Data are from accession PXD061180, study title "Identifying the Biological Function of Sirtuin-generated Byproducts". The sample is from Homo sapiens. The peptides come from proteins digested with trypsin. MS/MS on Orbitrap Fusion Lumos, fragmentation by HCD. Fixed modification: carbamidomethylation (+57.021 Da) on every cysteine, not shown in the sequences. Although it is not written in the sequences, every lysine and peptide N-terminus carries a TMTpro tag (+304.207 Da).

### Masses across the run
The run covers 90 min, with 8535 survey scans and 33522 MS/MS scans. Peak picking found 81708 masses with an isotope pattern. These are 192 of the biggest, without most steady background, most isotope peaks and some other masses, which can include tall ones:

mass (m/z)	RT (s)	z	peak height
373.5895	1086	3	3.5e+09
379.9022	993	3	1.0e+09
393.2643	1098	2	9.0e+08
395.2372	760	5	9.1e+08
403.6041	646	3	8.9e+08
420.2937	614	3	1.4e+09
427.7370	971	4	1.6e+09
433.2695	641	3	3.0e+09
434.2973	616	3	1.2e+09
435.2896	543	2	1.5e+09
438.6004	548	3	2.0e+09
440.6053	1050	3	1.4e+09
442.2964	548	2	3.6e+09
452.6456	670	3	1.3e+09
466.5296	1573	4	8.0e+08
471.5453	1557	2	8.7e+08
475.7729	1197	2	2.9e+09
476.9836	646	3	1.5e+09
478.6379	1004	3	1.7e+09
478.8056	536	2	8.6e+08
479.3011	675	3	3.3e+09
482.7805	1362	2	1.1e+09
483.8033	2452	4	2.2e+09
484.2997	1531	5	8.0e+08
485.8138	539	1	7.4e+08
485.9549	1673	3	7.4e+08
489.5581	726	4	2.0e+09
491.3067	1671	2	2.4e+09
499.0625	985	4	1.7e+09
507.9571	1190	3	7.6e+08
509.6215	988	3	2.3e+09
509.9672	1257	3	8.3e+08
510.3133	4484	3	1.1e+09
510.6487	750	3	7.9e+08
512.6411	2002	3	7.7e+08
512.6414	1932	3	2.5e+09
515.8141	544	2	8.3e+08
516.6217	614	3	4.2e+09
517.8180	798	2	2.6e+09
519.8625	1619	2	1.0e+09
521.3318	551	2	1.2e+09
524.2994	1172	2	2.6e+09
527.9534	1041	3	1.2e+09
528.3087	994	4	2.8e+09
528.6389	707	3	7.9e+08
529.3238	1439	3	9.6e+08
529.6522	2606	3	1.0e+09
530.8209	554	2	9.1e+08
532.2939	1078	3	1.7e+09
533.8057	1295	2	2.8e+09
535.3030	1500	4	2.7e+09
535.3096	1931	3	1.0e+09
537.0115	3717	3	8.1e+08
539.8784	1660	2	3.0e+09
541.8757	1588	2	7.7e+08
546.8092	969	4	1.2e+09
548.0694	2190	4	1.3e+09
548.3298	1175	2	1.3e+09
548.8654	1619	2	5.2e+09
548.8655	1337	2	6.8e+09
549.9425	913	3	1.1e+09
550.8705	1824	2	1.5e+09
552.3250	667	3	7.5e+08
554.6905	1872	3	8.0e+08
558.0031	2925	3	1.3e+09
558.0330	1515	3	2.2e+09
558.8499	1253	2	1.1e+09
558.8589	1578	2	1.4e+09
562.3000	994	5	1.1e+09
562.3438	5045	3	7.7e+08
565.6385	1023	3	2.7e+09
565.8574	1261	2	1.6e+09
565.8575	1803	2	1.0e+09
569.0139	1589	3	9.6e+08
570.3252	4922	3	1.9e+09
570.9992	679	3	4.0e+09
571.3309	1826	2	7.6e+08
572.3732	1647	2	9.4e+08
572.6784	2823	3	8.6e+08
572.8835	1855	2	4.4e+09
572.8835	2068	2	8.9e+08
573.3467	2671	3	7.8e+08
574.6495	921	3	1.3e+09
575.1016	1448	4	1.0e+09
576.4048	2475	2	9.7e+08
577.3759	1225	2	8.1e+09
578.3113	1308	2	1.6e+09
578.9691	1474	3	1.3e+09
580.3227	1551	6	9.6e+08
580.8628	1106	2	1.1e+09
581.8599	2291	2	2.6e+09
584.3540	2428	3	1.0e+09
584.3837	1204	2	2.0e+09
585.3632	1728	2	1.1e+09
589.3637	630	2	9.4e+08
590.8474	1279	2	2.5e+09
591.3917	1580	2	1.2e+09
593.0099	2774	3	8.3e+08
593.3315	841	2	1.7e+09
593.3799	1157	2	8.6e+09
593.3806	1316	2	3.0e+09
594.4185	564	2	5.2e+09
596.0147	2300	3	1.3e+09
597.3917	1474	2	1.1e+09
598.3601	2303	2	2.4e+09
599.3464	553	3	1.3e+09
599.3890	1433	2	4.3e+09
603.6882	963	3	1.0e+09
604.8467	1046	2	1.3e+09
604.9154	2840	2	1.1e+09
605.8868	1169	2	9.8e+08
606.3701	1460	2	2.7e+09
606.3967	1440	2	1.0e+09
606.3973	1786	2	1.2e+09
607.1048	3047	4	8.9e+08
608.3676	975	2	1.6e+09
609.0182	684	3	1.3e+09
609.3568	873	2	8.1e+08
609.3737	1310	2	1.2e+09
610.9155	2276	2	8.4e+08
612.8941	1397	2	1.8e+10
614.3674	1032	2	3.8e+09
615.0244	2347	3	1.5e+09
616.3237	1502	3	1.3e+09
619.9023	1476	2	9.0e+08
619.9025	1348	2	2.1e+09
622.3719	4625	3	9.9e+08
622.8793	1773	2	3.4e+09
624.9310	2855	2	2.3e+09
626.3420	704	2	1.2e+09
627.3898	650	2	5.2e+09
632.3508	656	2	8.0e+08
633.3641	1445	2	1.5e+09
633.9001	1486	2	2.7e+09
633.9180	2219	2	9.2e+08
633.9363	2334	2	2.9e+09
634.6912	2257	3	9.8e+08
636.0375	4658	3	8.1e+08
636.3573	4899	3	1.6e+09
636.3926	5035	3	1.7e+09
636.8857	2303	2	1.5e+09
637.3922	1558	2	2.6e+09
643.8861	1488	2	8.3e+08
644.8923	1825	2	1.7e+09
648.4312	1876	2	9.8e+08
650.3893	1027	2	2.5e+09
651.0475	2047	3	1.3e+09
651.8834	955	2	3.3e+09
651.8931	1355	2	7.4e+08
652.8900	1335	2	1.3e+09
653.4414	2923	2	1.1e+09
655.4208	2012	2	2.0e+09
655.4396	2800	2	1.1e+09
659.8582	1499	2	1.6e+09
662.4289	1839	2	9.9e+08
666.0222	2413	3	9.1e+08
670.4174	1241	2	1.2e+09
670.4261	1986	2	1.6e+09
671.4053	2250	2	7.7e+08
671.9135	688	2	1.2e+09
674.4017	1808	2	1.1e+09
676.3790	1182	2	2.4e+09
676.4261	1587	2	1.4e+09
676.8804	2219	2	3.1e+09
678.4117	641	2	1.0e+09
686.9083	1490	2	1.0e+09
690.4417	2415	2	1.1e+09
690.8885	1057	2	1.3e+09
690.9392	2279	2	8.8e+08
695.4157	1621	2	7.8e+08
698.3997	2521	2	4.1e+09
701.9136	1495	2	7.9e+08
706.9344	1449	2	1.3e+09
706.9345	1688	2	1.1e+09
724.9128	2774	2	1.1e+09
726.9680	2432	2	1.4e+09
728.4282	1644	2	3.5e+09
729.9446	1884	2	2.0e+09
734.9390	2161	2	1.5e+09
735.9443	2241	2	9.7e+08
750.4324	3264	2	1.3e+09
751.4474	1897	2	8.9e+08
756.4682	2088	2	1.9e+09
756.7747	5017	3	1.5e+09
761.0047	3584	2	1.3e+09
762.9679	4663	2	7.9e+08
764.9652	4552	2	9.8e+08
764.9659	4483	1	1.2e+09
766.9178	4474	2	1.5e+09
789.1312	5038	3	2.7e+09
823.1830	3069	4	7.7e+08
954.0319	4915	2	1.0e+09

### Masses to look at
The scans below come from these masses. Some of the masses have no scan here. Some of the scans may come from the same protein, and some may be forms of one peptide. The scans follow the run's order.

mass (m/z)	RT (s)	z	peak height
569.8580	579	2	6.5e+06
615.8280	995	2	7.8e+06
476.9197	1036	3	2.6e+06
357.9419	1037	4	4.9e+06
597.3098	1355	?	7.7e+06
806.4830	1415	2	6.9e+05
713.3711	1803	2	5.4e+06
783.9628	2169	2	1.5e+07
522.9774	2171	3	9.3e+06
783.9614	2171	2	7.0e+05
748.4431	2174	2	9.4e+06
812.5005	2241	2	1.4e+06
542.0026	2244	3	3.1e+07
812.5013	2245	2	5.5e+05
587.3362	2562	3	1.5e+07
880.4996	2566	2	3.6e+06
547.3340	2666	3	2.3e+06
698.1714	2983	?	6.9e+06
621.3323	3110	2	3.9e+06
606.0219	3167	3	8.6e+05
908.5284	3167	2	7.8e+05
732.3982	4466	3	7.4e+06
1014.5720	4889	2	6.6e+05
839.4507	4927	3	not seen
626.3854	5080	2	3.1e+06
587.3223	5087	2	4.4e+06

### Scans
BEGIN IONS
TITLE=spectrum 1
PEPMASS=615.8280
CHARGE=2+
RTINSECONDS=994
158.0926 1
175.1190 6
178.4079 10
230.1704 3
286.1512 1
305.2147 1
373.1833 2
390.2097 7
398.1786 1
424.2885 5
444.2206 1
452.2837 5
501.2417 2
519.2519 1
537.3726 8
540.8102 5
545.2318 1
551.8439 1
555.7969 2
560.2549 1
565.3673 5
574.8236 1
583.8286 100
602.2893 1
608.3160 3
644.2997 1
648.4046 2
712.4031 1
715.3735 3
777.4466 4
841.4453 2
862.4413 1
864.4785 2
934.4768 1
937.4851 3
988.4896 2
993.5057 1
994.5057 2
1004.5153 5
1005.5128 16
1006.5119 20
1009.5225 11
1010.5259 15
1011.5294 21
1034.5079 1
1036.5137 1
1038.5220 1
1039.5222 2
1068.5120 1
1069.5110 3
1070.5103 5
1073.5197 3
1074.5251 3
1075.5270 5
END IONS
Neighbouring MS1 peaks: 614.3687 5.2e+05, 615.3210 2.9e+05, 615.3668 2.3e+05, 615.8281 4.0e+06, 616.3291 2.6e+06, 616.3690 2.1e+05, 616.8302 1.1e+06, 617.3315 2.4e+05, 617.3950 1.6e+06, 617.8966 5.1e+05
Best match: FIM[Oxidation]ESQR
Confidence in the match: moderate
Other contenders: none close
From: Aspartate--tRNA ligase, mitochondrial (DARS2, Q6PI48), if the peptide is right
Marked peaks:
| m/z | ion |
|---|---|
| 175.12 | y1 |
| 390.21 | y3 |
| 519.25 | y4 |
| 452.28 | b1 |
| 565.37 | b2 |
| 712.40 | b3 |
| 841.45 | b4 |
| 158.09 | y1-NH3 |
| 286.15 | y2-NH3 |
| 373.18 | y3-NH3 |
| 501.24 | y4-H2O |
| 602.29 | y5-CH4SO |
| 715.37 | y6-CH4SO |
| 648.40 | b3-CH4SO |
| 777.45 | b4-CH4SO |
| 864.48 | b5-CH4SO |
| 1038.52 | b6-H2O |
| 424.29 | a1 |
| 537.37 | a2 |
| 583.83 | parent-CH4SO²⁺ |
| 305.21 | tag ion |

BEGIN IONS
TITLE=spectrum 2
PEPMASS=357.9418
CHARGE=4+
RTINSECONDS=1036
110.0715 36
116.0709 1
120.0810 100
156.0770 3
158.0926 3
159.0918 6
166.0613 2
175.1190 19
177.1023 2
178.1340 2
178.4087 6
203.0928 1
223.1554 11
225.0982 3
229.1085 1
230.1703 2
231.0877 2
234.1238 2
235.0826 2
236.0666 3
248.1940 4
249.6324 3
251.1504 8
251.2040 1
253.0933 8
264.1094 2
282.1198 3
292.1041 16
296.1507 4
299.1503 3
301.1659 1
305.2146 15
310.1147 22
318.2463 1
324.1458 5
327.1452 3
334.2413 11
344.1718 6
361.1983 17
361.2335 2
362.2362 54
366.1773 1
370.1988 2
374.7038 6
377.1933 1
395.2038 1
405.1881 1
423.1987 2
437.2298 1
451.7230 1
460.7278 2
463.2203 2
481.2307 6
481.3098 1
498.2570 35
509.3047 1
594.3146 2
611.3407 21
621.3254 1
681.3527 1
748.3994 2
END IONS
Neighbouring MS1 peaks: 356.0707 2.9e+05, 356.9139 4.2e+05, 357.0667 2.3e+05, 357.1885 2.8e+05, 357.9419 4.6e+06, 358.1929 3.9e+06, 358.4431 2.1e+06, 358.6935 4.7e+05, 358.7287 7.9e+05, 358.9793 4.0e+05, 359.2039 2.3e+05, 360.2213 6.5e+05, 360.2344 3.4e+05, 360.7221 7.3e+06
Best match: GFGDHIHWR
Confidence in the match: very high
Other contenders: none close
From: Thioredoxin domain-containing protein 12 (TXNDC12, O95881)
Marked peaks:
| m/z | ion |
|---|---|
| 175.12 | y1 |
| 361.20 | y2 |
| 498.26 | y3 |
| 249.63 | y3²⁺ |
| 611.34 | y4 |
| 748.40 | y5 |
| 374.70 | y5²⁺ |
| 460.73 | y7²⁺ |
| 362.24 | b1 |
| 509.30 | b2 |
| 681.35 | b4 |
| 158.09 | y1-NH3 |
| 344.17 | y2-NH3 |
| 481.23 | y3-NH3 |
| 594.31 | y4-NH3 |
| 451.72 | y7-H2O²⁺ |
| 334.24 | a1 |
| 481.31 | a2 |
| 223.16 | internal-HI-CO |
| 225.10 | internal-DH-CO |
| 251.15 | internal-HI |
| 253.09 | internal-DH |
| 296.15 | internal-HW-CO |
| 310.11 | internal-GDH |
| 324.15 | internal-HW |
| 366.18 | internal-DHI |
| 423.20 | internal-GDHI |
| 437.23 | internal-IHW |
| 110.07 | imm H |
| 120.08 | imm F |
| 159.09 | imm W |
| 305.21 | tag ion |

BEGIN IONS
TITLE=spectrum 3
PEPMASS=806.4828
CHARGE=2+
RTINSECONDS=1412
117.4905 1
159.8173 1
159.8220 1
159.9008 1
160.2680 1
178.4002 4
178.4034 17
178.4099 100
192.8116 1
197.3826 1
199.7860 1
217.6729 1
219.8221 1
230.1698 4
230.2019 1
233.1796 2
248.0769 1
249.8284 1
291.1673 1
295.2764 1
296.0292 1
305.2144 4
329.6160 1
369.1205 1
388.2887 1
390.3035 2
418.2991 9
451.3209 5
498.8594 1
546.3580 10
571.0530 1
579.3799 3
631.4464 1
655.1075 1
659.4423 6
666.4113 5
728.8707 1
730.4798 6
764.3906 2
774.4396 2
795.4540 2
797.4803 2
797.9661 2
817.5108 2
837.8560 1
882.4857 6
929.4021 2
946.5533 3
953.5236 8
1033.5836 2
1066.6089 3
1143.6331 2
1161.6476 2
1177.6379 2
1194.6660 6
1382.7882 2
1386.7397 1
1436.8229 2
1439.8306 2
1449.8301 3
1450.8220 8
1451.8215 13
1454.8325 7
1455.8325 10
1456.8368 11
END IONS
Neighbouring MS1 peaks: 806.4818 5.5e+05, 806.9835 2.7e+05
Best match: LQIASESQK
Confidence in the match: very high
Other contenders: none close
From: Mitotic checkpoint serine/threonine-protein kinase BUB1 beta (BUB1B, O60566)
Marked peaks:
| m/z | ion |
|---|---|
| 451.32 | y1 |
| 579.38 | y2 |
| 666.41 | y3 |
| 795.45 | y4 |
| 882.49 | y5 |
| 953.52 | y6 |
| 1066.61 | y7 |
| 1194.67 | y8 |
| 418.30 | b1 |
| 546.36 | b2 |
| 659.44 | b3 |
| 730.48 | b4 |
| 817.51 | b5 |
| 946.55 | b6 |
| 1033.58 | b7 |
| 1161.65 | b8 |
| 1177.64 | y8-NH3 |
| 1143.63 | b8-H2O |
| 390.30 | a1 |
| 631.45 | a3 |
| 797.48 | parent-H2O²⁺ |
| 797.97 | parent-NH3²⁺ |
| 305.21 | tag ion |

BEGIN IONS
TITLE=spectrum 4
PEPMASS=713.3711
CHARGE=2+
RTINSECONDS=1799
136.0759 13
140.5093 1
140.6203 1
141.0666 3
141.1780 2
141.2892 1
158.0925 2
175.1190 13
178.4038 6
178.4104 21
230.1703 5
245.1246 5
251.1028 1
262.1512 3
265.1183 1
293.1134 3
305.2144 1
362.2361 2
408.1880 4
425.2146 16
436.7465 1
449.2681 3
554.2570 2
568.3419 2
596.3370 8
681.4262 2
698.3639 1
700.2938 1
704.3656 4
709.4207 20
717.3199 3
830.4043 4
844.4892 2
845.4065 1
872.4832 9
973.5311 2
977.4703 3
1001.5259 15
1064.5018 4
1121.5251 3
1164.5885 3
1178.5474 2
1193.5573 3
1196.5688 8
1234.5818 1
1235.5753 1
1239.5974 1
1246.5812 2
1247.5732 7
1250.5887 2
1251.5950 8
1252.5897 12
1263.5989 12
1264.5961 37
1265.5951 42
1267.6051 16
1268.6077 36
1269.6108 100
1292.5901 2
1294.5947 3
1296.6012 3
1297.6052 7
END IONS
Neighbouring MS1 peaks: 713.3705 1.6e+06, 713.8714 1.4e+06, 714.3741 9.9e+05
Best match: GSFLYEYSR
Confidence in the match: very high
Other contenders: none close
From: Albumin (ALB, P02769, Bos taurus), a common contaminant
Marked peaks:
| m/z | ion |
|---|---|
| 175.12 | y1 |
| 262.15 | y2 |
| 425.21 | y3 |
| 554.26 | y4 |
| 717.32 | y5 |
| 830.40 | y6 |
| 977.47 | y7 |
| 1064.50 | y8 |
| 362.24 | b1 |
| 449.27 | b2 |
| 596.34 | b3 |
| 709.42 | b4 |
| 872.48 | b5 |
| 1001.53 | b6 |
| 1164.59 | b7 |
| 158.09 | y1-NH3 |
| 245.12 | y2-NH3 |
| 408.19 | y3-NH3 |
| 700.29 | y5-NH3 |
| 568.34 | a3 |
| 681.43 | a4 |
| 844.49 | a5 |
| 973.53 | a6 |
| 704.37 | parent-H2O²⁺ |
| 136.08 | imm Y |
| 305.21 | tag ion |

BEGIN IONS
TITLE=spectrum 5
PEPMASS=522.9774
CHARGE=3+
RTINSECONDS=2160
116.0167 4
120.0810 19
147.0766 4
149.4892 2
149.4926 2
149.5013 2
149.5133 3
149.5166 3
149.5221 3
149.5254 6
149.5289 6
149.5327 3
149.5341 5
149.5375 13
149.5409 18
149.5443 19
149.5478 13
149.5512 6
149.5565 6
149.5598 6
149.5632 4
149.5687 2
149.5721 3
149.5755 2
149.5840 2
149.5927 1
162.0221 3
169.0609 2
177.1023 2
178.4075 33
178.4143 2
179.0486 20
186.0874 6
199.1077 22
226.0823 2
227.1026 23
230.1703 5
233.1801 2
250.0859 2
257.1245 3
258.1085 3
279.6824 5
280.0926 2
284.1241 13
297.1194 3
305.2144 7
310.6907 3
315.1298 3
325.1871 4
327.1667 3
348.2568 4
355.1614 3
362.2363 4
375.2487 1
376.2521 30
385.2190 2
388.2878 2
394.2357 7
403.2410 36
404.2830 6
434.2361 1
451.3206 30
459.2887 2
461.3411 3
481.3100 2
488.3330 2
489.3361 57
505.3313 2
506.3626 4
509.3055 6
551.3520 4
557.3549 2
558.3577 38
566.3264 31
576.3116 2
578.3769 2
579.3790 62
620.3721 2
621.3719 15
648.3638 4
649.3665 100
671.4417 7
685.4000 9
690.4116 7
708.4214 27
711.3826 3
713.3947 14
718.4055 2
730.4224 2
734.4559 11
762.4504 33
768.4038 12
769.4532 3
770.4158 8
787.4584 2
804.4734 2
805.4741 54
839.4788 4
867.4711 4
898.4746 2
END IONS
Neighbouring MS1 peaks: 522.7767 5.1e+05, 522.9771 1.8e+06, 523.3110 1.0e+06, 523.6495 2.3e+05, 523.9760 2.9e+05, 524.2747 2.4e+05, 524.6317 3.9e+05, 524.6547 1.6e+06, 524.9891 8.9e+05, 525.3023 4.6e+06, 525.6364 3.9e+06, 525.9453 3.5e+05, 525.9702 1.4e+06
Best match: AICIPEGAK
Confidence in the match: very high
Other contenders: none close
From: Aspartate--tRNA ligase, mitochondrial (DARS2, Q6PI48)
Marked peaks:
| m/z | ion |
|---|---|
| 451.32 | y1 |
| 579.38 | y3 |
| 708.42 | y4 |
| 805.47 | y5 |
| 403.24 | y5²⁺ |
| 376.25 | b1 |
| 489.34 | b2 |
| 649.37 | b3 |
| 762.45 | b4 |
| 505.33 | y2-NH3 |
| 690.41 | y4-H2O |
| 787.46 | y5-H2O |
| 394.24 | y5-H2O²⁺ |
| 348.26 | a1 |
| 461.34 | a2 |
| 621.37 | a3 |
| 734.46 | a4 |
| 199.11 | internal-PE-CO |
| 227.10 | internal-PE |
| 258.11 | internal-EGA |
| 284.12 | internal-PEG |
| 355.16 | internal-PEGA |
| 305.21 | tag ion |

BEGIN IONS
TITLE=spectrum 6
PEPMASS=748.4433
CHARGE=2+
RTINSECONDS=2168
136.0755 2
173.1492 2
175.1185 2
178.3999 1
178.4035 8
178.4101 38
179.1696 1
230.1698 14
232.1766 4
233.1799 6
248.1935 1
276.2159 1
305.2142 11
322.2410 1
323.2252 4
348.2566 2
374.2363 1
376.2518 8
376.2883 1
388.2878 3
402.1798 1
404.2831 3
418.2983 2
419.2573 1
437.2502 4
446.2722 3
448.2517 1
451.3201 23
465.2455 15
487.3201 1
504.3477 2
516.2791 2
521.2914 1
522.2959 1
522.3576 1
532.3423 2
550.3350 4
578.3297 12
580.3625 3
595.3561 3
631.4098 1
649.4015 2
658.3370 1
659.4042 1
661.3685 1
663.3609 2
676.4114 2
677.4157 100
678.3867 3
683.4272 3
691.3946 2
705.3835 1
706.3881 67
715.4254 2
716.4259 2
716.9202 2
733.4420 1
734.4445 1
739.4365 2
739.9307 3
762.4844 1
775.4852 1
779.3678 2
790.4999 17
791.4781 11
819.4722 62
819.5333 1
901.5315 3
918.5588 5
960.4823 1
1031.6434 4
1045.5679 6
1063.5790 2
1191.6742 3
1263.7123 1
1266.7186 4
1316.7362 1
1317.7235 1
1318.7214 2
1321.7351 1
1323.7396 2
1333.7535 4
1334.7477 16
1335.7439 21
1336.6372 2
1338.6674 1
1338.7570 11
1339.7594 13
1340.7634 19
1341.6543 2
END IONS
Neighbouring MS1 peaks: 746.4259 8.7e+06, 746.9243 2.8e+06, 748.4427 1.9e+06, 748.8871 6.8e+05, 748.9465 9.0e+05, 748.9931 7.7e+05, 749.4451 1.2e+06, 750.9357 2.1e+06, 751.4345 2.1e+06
Best match: CLQIPEK
Confidence in the match: very high
Other contenders: none close
From: Mitotic checkpoint serine/threonine-protein kinase BUB1 beta (BUB1B, O60566)
Marked peaks:
| m/z | ion |
|---|---|
| 451.32 | y1 |
| 580.36 | y2 |
| 677.42 | y3 |
| 790.50 | y4 |
| 918.56 | y5 |
| 1031.64 | y6 |
| 465.25 | b1 |
| 578.33 | b2 |
| 706.39 | b3 |
| 819.47 | b4 |
| 1045.57 | b6 |
| 659.40 | y3-H2O |
| 901.53 | y5-NH3 |
| 437.25 | a1 |
| 550.34 | a2 |
| 678.39 | a3 |
| 791.48 | a4 |
| 739.44 | parent-H2O²⁺ |
| 739.93 | parent-NH3²⁺ |
| 305.21 | tag ion |

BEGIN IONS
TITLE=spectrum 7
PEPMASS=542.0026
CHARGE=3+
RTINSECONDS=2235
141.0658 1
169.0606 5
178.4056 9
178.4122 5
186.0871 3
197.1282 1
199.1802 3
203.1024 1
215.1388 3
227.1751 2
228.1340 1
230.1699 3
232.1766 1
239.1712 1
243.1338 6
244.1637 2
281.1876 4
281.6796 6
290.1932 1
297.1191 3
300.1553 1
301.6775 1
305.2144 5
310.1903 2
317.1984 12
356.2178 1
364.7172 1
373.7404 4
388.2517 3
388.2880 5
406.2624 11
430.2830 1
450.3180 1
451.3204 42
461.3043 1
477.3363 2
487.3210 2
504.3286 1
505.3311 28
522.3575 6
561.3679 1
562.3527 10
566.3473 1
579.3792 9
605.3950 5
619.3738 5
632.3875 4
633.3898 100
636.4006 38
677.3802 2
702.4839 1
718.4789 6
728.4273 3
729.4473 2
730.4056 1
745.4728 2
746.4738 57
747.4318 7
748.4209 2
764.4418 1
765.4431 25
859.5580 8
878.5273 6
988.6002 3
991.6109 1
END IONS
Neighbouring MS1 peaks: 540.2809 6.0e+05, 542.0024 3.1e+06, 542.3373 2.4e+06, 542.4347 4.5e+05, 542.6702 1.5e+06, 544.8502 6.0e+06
Best match: TVQILEGQK
Confidence in the match: very high
Other contenders: none close
From: Mitotic checkpoint serine/threonine-protein kinase BUB1 beta (BUB1B, O60566)
Marked peaks:
| m/z | ion |
|---|---|
| 451.32 | y1 |
| 579.38 | y2 |
| 290.19 | y2²⁺ |
| 636.40 | y3 |
| 765.44 | y4 |
| 878.53 | y5 |
| 991.61 | y6 |
| 406.26 | b1 |
| 505.33 | b2 |
| 633.39 | b3 |
| 746.47 | b4 |
| 859.56 | b5 |
| 988.60 | b6 |
| 561.37 | y2-H2O |
| 562.35 | y2-NH3 |
| 281.68 | y2-NH3²⁺ |
| 619.37 | y3-NH3 |
| 310.19 | y3-NH3²⁺ |
| 747.43 | y4-H2O |
| 748.42 | y4-NH3 |
| 487.32 | b2-H2O |
| 729.45 | b4-NH3 |
| 477.34 | a2 |
| 605.40 | a3 |
| 718.48 | a4 |
| 186.09 | internal-GQ |
| 199.18 | internal-IL-CO |
| 215.14 | internal-LE-CO |
| 227.18 | internal-IL |
| 228.13 | internal-VQ |
| 243.13 | internal-LE |
| 300.16 | internal-LEG |
| 356.22 | internal-ILE |
| 305.21 | tag ion |

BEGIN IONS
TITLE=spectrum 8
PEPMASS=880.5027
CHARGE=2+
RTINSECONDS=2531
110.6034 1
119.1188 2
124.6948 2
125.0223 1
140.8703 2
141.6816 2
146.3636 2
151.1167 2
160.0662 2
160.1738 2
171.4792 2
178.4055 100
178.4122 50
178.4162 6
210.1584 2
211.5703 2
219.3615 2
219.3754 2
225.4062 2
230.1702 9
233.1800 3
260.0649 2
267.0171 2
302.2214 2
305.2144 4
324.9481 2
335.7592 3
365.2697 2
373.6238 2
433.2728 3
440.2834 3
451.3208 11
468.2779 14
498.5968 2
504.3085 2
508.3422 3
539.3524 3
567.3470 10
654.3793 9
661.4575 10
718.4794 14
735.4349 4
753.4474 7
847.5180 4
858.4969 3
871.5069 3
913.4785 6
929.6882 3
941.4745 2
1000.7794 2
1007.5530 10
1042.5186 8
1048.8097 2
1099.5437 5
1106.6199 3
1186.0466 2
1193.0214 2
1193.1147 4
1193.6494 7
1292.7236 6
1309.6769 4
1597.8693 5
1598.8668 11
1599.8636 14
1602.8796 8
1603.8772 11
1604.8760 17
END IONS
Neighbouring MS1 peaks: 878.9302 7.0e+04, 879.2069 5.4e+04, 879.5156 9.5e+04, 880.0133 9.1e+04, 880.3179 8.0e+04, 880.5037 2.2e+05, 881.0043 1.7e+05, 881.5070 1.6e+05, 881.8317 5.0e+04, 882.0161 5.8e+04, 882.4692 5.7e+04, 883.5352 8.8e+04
Best match: YVSVCEGPLK
Confidence in the match: very high
Other contenders: none close
From: RAB7A-interacting MON1-CCZ1 complex subunit 1 (RIMOC1, A6NDU8)
Marked peaks:
| m/z | ion |
|---|---|
| 451.32 | y1 |
| 661.46 | y3 |
| 718.48 | y4 |
| 847.52 | y5 |
| 1007.55 | y6 |
| 1106.62 | y7 |
| 1193.65 | y8 |
| 1292.72 | y9 |
| 468.28 | b1 |
| 567.35 | b2 |
| 654.38 | b3 |
| 753.45 | b4 |
| 913.48 | b5 |
| 1042.52 | b6 |
| 1099.54 | b7 |
| 1309.68 | b9 |
| 735.43 | b4-H2O |
| 440.28 | a1 |
| 539.35 | a2 |
| 305.21 | tag ion |

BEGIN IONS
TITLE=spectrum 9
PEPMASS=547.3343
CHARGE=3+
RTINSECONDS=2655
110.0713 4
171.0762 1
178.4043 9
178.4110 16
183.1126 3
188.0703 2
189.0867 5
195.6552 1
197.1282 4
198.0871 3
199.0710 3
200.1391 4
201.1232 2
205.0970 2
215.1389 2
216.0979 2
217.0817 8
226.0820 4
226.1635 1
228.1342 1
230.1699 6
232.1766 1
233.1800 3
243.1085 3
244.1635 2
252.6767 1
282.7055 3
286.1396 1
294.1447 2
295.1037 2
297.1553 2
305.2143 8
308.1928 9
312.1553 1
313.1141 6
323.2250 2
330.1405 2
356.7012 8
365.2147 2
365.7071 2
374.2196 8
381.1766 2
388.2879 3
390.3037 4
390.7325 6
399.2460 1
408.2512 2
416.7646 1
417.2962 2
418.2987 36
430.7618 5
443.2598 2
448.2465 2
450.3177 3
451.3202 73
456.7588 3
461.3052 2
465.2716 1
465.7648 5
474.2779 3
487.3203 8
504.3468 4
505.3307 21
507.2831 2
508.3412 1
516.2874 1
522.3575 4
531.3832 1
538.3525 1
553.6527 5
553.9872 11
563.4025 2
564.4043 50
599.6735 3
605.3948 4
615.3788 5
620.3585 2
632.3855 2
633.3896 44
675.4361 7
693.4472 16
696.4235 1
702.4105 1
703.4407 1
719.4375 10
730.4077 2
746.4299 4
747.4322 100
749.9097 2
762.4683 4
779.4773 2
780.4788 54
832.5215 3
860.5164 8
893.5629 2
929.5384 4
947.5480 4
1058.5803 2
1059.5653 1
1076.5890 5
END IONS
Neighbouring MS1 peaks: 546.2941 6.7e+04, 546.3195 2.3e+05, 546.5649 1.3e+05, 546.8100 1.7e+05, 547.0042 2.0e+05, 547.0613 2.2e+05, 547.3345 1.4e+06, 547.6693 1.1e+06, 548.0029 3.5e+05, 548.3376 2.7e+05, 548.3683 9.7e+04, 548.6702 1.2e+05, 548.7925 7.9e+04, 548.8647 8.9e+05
Best match: LSQNISELK
Confidence in the match: very high
Other contenders: none close
From: Mitotic checkpoint serine/threonine-protein kinase BUB1 beta (BUB1B, O60566)
Marked peaks:
| m/z | ion |
|---|---|
| 451.32 | y1 |
| 226.16 | y1²⁺ |
| 564.40 | y2 |
| 282.71 | y2²⁺ |
| 693.45 | y3 |
| 780.48 | y4 |
| 893.56 | y5 |
| 418.30 | b1 |
| 505.33 | b2 |
| 633.39 | b3 |
| 747.43 | b4 |
| 860.52 | b5 |
| 947.55 | b6 |
| 1076.59 | b7 |
| 675.44 | y3-H2O |
| 762.47 | y4-H2O |
| 487.32 | b2-H2O |
| 615.38 | b3-H2O |
| 730.41 | b4-NH3 |
| 929.54 | b6-H2O |
| 1058.58 | b7-H2O |
| 1059.57 | b7-NH3 |
| 390.30 | a1 |
| 605.39 | a3 |
| 719.44 | a4 |
| 832.52 | a5 |
| 183.11 | internal-IS-H2O |
| 189.09 | internal-SE-CO |
| 198.09 | internal-SQ-H2O |
| 199.07 | internal-SE-H2O |
| 200.14 | internal-NI-CO |
| 201.12 | internal-IS |
| 216.10 | internal-SQ |
| 217.08 | internal-SE |
| 228.13 | internal-NI |
| 243.11 | internal-QN |
| 330.14 | internal-SQN |
| 305.21 | tag ion |

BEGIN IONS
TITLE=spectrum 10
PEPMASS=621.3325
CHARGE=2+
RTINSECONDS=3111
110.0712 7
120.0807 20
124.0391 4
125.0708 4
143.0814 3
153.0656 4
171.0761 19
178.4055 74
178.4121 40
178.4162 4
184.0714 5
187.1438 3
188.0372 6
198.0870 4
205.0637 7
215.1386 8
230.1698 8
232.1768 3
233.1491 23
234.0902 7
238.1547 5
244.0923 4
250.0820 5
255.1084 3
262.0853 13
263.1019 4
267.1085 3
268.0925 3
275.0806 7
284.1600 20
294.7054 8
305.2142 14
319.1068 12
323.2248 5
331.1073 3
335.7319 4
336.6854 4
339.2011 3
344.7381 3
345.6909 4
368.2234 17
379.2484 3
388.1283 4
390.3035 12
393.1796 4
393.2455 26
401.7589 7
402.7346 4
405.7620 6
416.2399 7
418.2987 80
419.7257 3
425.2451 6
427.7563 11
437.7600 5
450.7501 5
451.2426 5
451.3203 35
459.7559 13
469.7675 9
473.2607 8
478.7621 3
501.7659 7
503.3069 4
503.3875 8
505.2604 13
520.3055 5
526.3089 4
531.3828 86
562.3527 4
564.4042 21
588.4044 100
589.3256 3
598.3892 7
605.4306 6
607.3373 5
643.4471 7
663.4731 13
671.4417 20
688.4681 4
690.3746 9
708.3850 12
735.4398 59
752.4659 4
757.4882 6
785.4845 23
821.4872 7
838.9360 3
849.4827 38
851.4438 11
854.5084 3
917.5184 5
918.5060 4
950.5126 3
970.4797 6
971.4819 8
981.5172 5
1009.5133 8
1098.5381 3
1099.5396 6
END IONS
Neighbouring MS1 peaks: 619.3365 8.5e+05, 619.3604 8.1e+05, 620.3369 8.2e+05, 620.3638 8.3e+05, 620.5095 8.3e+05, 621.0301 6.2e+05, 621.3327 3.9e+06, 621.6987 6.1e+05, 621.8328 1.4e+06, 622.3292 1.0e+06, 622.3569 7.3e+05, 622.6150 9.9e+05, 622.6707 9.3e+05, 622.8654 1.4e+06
Best match: LIGM[Oxidation]NCTL
Confidence in the match: very high
Other contenders: none close
From: Ribonucleoside-diphosphate reductase subunit M2 (RRM2, P31350)
Marked peaks:
| m/z | ion |
|---|---|
| 233.15 | y2 |
| 393.18 | y3 |
| 418.30 | b1 |
| 531.38 | b2 |
| 588.40 | b3 |
| 735.44 | b4 |
| 849.48 | b5 |
| 1009.51 | b6 |
| 215.14 | y2-H2O |
| 671.44 | b4-CH4SO |
| 785.48 | b5-CH4SO |
| 390.30 | a1 |
| 503.39 | a2 |
| 821.49 | a5 |
| 981.52 | a6 |
| 319.11 | internal-GM[Oxidation]N |
| 305.21 | tag ion |

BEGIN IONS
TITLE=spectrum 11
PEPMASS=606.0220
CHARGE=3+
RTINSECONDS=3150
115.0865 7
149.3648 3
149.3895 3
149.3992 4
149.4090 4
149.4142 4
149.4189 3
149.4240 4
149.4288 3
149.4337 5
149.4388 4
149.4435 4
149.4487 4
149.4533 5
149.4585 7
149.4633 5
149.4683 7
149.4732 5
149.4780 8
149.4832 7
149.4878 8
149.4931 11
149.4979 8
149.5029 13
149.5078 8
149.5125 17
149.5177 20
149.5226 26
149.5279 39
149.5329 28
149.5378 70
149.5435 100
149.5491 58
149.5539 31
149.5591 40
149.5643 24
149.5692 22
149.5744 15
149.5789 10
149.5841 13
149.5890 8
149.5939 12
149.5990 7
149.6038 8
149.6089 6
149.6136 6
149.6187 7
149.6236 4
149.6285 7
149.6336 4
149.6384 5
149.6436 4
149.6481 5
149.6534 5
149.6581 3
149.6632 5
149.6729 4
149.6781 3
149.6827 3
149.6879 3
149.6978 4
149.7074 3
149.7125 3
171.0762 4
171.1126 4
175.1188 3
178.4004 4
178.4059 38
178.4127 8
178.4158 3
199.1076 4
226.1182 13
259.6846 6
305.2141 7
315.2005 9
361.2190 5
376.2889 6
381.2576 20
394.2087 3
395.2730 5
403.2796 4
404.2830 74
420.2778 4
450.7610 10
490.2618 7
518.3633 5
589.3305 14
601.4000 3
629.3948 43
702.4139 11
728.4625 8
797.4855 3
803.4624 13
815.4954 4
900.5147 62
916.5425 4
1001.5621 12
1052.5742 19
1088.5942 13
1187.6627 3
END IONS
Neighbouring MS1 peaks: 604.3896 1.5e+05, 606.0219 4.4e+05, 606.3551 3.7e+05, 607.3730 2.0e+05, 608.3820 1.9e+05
Best match: VPQVSTPTLVEVSR
Confidence in the match: very high
Other contenders: none close
From: Albumin (ALB, P02769, Bos taurus), a common contaminant
Marked peaks:
| m/z | ion |
|---|---|
| 175.12 | y1 |
| 361.22 | y3 |
| 490.26 | y4 |
| 589.33 | y5 |
| 702.41 | y6 |
| 803.46 | y7 |
| 900.51 | y8 |
| 450.76 | y8²⁺ |
| 1001.56 | y9 |
| 1088.59 | y10 |
| 1187.66 | y11 |
| 404.28 | b1 |
| 629.39 | b3 |
| 728.46 | b4 |
| 815.50 | b5 |
| 916.54 | b6 |
| 797.49 | b5-H2O |
| 376.29 | a1 |
| 601.40 | a3 |
| 305.21 | tag ion |

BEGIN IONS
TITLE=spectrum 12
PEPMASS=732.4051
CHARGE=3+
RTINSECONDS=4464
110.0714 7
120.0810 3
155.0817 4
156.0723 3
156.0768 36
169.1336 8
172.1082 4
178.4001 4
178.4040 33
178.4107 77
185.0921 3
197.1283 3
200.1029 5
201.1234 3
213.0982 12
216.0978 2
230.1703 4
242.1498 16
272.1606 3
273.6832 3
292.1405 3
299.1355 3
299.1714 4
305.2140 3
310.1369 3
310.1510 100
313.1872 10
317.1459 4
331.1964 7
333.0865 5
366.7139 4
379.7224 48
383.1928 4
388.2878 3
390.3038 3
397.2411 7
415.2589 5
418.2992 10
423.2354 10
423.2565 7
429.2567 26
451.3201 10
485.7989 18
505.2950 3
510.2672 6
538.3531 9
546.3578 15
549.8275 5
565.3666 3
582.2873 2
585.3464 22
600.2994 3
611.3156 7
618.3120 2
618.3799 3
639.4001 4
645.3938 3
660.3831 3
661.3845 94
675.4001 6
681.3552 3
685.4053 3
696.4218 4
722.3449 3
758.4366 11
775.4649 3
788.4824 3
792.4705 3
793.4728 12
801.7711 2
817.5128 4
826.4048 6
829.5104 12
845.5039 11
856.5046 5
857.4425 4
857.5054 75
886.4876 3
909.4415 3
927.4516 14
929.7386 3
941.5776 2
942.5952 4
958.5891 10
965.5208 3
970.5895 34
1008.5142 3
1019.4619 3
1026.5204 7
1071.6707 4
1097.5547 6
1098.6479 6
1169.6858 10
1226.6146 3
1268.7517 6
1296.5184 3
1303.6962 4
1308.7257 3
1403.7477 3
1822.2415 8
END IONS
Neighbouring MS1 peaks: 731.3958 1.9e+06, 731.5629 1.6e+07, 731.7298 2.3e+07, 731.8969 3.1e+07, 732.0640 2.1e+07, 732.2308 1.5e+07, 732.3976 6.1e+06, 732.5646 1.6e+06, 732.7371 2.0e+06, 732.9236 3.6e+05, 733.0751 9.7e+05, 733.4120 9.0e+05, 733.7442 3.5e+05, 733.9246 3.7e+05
Best match: IQDPVLQAVTSQTSLPGH
Confidence in the match: very high
Other contenders: none close
From: tRNA (guanine-N(7)-)-methyltransferase (METTL1, Q9UBP6)
Marked peaks:
| m/z | ion |
|---|---|
| 156.08 | y1 |
| 213.10 | y2 |
| 310.15 | y3 |
| 423.24 | y4 |
| 510.27 | y5 |
| 611.32 | y6 |
| 826.40 | y8 |
| 927.45 | y9 |
| 1026.52 | y10 |
| 1097.55 | y11 |
| 418.30 | b1 |
| 546.36 | b2 |
| 661.38 | b3 |
| 758.44 | b4 |
| 857.51 | b5 |
| 970.59 | b6 |
| 1098.65 | b7 |
| 1169.69 | b8 |
| 1268.75 | b9 |
| 292.14 | y3-H2O |
| 722.34 | y7-NH3 |
| 909.44 | y9-H2O |
| 1008.51 | y10-H2O |
| 390.30 | a1 |
| 829.51 | a5 |
| 942.60 | a6 |
| 155.08 | internal-PG |
| 169.13 | internal-PV-CO |
| 172.11 | internal-QA-CO |
| 197.13 | internal-PV |
| 200.10 | internal-QA |
| 201.12 | internal-VT |
| 216.10 | internal-SQ |
| 242.15 | internal-LQ |
| 272.16 | internal-AVT |
| 299.14 | internal-TSQ-H2O |
| 299.17 | internal-QAV |
| 313.19 | internal-LQA |
| 317.15 | internal-TSQ |
| 110.07 | imm H |
| 305.21 | tag ion |

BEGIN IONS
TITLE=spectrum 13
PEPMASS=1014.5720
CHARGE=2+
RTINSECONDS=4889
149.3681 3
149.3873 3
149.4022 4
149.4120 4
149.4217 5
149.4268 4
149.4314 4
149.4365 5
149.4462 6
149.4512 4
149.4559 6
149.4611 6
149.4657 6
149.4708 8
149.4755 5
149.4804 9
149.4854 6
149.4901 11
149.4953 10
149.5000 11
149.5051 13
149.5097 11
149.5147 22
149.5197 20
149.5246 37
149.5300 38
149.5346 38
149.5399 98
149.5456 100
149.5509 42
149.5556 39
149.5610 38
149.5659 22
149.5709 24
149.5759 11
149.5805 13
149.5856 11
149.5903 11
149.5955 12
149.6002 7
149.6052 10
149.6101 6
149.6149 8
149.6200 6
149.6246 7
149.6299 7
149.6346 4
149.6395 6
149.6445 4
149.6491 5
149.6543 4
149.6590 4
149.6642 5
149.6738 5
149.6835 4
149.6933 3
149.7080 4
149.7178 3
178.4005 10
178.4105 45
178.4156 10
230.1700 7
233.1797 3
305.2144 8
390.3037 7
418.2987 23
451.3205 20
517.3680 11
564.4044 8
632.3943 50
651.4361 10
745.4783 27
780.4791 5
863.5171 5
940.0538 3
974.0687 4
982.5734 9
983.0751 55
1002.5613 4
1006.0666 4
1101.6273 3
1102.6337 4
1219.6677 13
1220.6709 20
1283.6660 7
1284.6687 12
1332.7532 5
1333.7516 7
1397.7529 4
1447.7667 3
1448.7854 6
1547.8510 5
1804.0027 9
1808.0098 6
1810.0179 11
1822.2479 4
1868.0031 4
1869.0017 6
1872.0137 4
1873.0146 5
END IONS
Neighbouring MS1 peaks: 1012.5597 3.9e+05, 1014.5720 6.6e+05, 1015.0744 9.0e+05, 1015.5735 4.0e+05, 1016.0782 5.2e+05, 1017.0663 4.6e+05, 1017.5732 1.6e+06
Best match: LVDLPCVM[Oxidation]ESLK
Confidence in the match: high
Other contenders: none close
From: Transcription initiation factor TFIID subunit 7 (TAF7, Q15545)
Marked peaks:
| m/z | ion |
|---|---|
| 451.32 | y1 |
| 564.40 | y2 |
| 651.44 | y3 |
| 780.48 | y4 |
| 1283.67 | y8 |
| 418.30 | b1 |
| 517.37 | b2 |
| 632.39 | b3 |
| 745.48 | b4 |
| 1002.56 | b6 |
| 1101.63 | b7 |
| 863.52 | y5-CH4SO |
| 1219.67 | y8-CH4SO |
| 1332.75 | y9-CH4SO |
| 390.30 | a1 |
| 982.57 | parent-CH4SO²⁺ |
| 1006.07 | parent-NH3²⁺ |
| 305.21 | tag ion |
| 1102.63 | b7 iso1 |
| 1333.75 | y9-CH4SO iso1 |

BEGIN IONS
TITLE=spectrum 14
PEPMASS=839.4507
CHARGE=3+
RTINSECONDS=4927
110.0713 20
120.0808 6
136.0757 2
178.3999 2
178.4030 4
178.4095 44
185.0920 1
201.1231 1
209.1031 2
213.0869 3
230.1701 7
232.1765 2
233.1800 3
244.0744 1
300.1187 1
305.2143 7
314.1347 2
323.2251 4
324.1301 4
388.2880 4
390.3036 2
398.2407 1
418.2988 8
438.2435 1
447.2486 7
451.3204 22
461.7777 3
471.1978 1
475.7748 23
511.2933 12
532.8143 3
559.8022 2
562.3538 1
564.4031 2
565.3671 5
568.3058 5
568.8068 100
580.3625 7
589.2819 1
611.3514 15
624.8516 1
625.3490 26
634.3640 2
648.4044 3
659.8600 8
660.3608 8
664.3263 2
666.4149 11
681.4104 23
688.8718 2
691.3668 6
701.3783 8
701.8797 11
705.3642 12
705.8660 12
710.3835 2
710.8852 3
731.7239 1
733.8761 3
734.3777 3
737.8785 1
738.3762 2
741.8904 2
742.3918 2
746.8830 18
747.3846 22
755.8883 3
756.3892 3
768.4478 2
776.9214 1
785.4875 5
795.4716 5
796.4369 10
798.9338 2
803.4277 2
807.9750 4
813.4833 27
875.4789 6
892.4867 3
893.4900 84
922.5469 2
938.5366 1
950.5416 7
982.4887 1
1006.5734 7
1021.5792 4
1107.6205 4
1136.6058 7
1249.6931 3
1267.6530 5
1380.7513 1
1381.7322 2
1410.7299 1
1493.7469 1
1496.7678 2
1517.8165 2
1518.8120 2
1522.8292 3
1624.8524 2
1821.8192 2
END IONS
Best match: LFTFHADICTLPDTEK
Confidence in the match: very high
Other contenders: none close
From: Albumin (ALB, P02769, Bos taurus), a common contaminant
Marked peaks:
| m/z | ion |
|---|---|
| 451.32 | y1 |
| 580.36 | y2 |
| 681.41 | y3 |
| 796.44 | y4 |
| 893.49 | y5 |
| 447.25 | y5²⁺ |
| 1006.57 | y6 |
| 1107.62 | y7 |
| 1267.65 | y8 |
| 418.30 | b1 |
| 565.37 | b2 |
| 666.41 | b3 |
| 813.48 | b4 |
| 950.54 | b5 |
| 475.77 | b5²⁺ |
| 1021.58 | b6 |
| 511.29 | b6²⁺ |
| 1136.61 | b7 |
| 568.81 | b7²⁺ |
| 1249.69 | b8 |
| 625.35 | b8²⁺ |
| 705.36 | b9²⁺ |
| 755.89 | b10²⁺ |
| 562.35 | y2-H2O |
| 875.48 | y5-H2O |
| 438.24 | y5-H2O²⁺ |
| 648.40 | b3-H2O |
| 795.47 | b4-H2O |
| 559.80 | b7-H2O²⁺ |
| 746.88 | b10-H2O²⁺ |
| 803.43 | b11-H2O²⁺ |
| 390.30 | a1 |
| 785.49 | a4 |
| 922.55 | a5 |
| 185.09 | internal-PD-CO |
| 209.10 | internal-HA |
| 213.09 | internal-PD |
| 314.13 | internal-PDT |
| 324.13 | internal-HAD |
| 471.20 | internal-FHAD |
| 110.07 | imm H |
| 120.08 | imm F |
| 305.21 | tag ion |
| 705.87 | b9²⁺ iso1 |
| 747.38 | b10-H2O²⁺ iso1 |
| 756.39 | b10²⁺ iso1 |

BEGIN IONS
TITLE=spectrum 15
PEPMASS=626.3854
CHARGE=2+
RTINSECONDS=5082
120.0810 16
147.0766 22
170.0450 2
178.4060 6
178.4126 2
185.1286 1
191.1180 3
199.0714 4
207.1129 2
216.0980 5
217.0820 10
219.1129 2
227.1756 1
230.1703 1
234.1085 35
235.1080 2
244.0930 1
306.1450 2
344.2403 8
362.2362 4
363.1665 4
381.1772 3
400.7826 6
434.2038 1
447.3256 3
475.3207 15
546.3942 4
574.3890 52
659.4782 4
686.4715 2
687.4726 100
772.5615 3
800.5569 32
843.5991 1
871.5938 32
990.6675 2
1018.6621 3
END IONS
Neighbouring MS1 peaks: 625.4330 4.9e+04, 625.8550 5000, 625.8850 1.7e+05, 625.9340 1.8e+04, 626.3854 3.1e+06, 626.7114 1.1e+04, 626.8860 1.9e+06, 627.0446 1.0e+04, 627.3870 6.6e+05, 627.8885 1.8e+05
Best match: GLVLIAFSQ
Confidence in the match: very high
Other contenders: none close
From: Albumin (ALB, P02769, Bos taurus), a common contaminant
Marked peaks:
| m/z | ion |
|---|---|
| 147.08 | y1 |
| 234.11 | y2 |
| 381.18 | y3 |
| 362.24 | b1 |
| 475.32 | b2 |
| 574.39 | b3 |
| 687.47 | b4 |
| 800.56 | b5 |
| 871.59 | b6 |
| 1018.66 | b7 |
| 216.10 | y2-H2O |
| 217.08 | y2-NH3 |
| 363.17 | y3-H2O |
| 434.20 | y4-H2O |
| 447.33 | a2 |
| 546.39 | a3 |
| 659.48 | a4 |
| 772.56 | a5 |
| 843.60 | a6 |
| 990.67 | a7 |
| 185.13 | internal-IA |
| 191.12 | internal-AF-CO |
| 207.11 | internal-FS-CO |
| 219.11 | internal-AF |
| 227.18 | internal-LI |
| 235.11 | internal-FS |
| 306.15 | internal-AFS |
| 120.08 | imm F |

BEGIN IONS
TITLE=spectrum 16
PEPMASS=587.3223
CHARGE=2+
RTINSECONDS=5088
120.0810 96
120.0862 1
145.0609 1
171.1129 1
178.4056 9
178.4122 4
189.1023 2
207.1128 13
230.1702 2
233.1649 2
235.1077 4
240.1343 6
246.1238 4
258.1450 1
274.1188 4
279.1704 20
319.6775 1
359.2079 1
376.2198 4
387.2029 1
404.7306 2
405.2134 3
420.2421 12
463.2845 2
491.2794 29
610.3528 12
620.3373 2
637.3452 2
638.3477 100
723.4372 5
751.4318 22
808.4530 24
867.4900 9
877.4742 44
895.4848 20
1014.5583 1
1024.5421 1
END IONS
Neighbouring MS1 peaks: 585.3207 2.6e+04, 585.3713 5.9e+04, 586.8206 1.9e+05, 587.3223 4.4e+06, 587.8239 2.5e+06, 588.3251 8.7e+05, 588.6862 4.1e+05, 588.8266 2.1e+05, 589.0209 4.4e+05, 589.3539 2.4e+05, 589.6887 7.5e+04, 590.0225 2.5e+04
Best match: DAFLGSFL
Confidence in the match: high
Other contenders: none close
From: Albumin (ALB, P02769, Bos taurus), a common contaminant
Marked peaks:
| m/z | ion |
|---|---|
| 279.17 | y2 |
| 420.24 | b1 |
| 491.28 | b2 |
| 638.35 | b3 |
| 751.43 | b4 |
| 808.45 | b5 |
| 895.48 | b6 |
| 405.21 | y4-H2O |
| 620.34 | b3-H2O |
| 877.47 | b6-H2O |
| 1024.54 | b7-H2O |
| 463.28 | a2 |
| 610.35 | a3 |
| 723.44 | a4 |
| 867.49 | a6 |
| 145.06 | internal-GS |
| 171.11 | internal-LG |
| 207.11 | internal-SF-CO |
| 235.11 | internal-SF |
| 240.13 | internal-LGS-H2O |
| 258.15 | internal-LGS |
| 120.08 | imm F |

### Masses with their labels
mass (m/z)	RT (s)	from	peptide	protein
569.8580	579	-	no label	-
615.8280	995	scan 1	FIM[Oxidation]ESQR (uncertain)	DARS2, if the peptide is right
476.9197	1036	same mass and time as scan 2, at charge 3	GFGDHIHWR	TXNDC12
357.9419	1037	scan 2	GFGDHIHWR	TXNDC12
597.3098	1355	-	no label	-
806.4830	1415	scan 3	LQIASESQK	BUB1B
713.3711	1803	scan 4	GSFLYEYSR	ALB of Bos taurus, a contaminant
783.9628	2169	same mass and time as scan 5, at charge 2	AICIPEGAK	DARS2
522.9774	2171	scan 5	AICIPEGAK	DARS2
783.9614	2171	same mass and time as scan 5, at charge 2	AICIPEGAK	DARS2
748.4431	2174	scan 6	CLQIPEK	BUB1B
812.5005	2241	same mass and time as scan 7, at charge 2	TVQILEGQK	BUB1B
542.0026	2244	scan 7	TVQILEGQK	BUB1B
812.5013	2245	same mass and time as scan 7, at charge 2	TVQILEGQK	BUB1B
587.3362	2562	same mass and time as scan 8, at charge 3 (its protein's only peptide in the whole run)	YVSVCEGPLK	RIMOC1 (rests on one peptide)
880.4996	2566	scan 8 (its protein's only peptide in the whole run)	YVSVCEGPLK	RIMOC1 (rests on one peptide)
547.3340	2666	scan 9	LSQNISELK	BUB1B
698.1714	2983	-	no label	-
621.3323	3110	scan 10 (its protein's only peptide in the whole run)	LIGM[Oxidation]NCTL	RRM2 (rests on one peptide)
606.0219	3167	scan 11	VPQVSTPTLVEVSR	ALB of Bos taurus, a contaminant
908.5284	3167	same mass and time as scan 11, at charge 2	VPQVSTPTLVEVSR	ALB of Bos taurus, a contaminant
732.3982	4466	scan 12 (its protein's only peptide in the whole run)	IQDPVLQAVTSQTSLPGH	METTL1 (rests on one peptide)
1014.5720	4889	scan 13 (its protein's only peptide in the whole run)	LVDLPCVM[Oxidation]ESLK	TAF7 (rests on one peptide)
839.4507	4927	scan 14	LFTFHADICTLPDTEK	ALB of Bos taurus, a contaminant
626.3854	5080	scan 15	GLVLIAFSQ	ALB of Bos taurus, a contaminant
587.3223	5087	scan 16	DAFLGSFL	ALB of Bos taurus, a contaminant

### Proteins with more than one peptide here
- Scans 3, 6, 7 and 9: 4 peptides of Mitotic checkpoint serine/threonine-protein kinase BUB1 beta (BUB1B, O60566). These scans cover residues 480-488, 700-706, 932-940 and 980-988 of its 1050 residues.
- Scans 4, 11, 14, 15 and 16: 5 peptides of Albumin (ALB, P02769, Bos taurus), a common contaminant. These scans cover residues 45-53, 347-359, 438-451 and 529-544 of its 607 residues.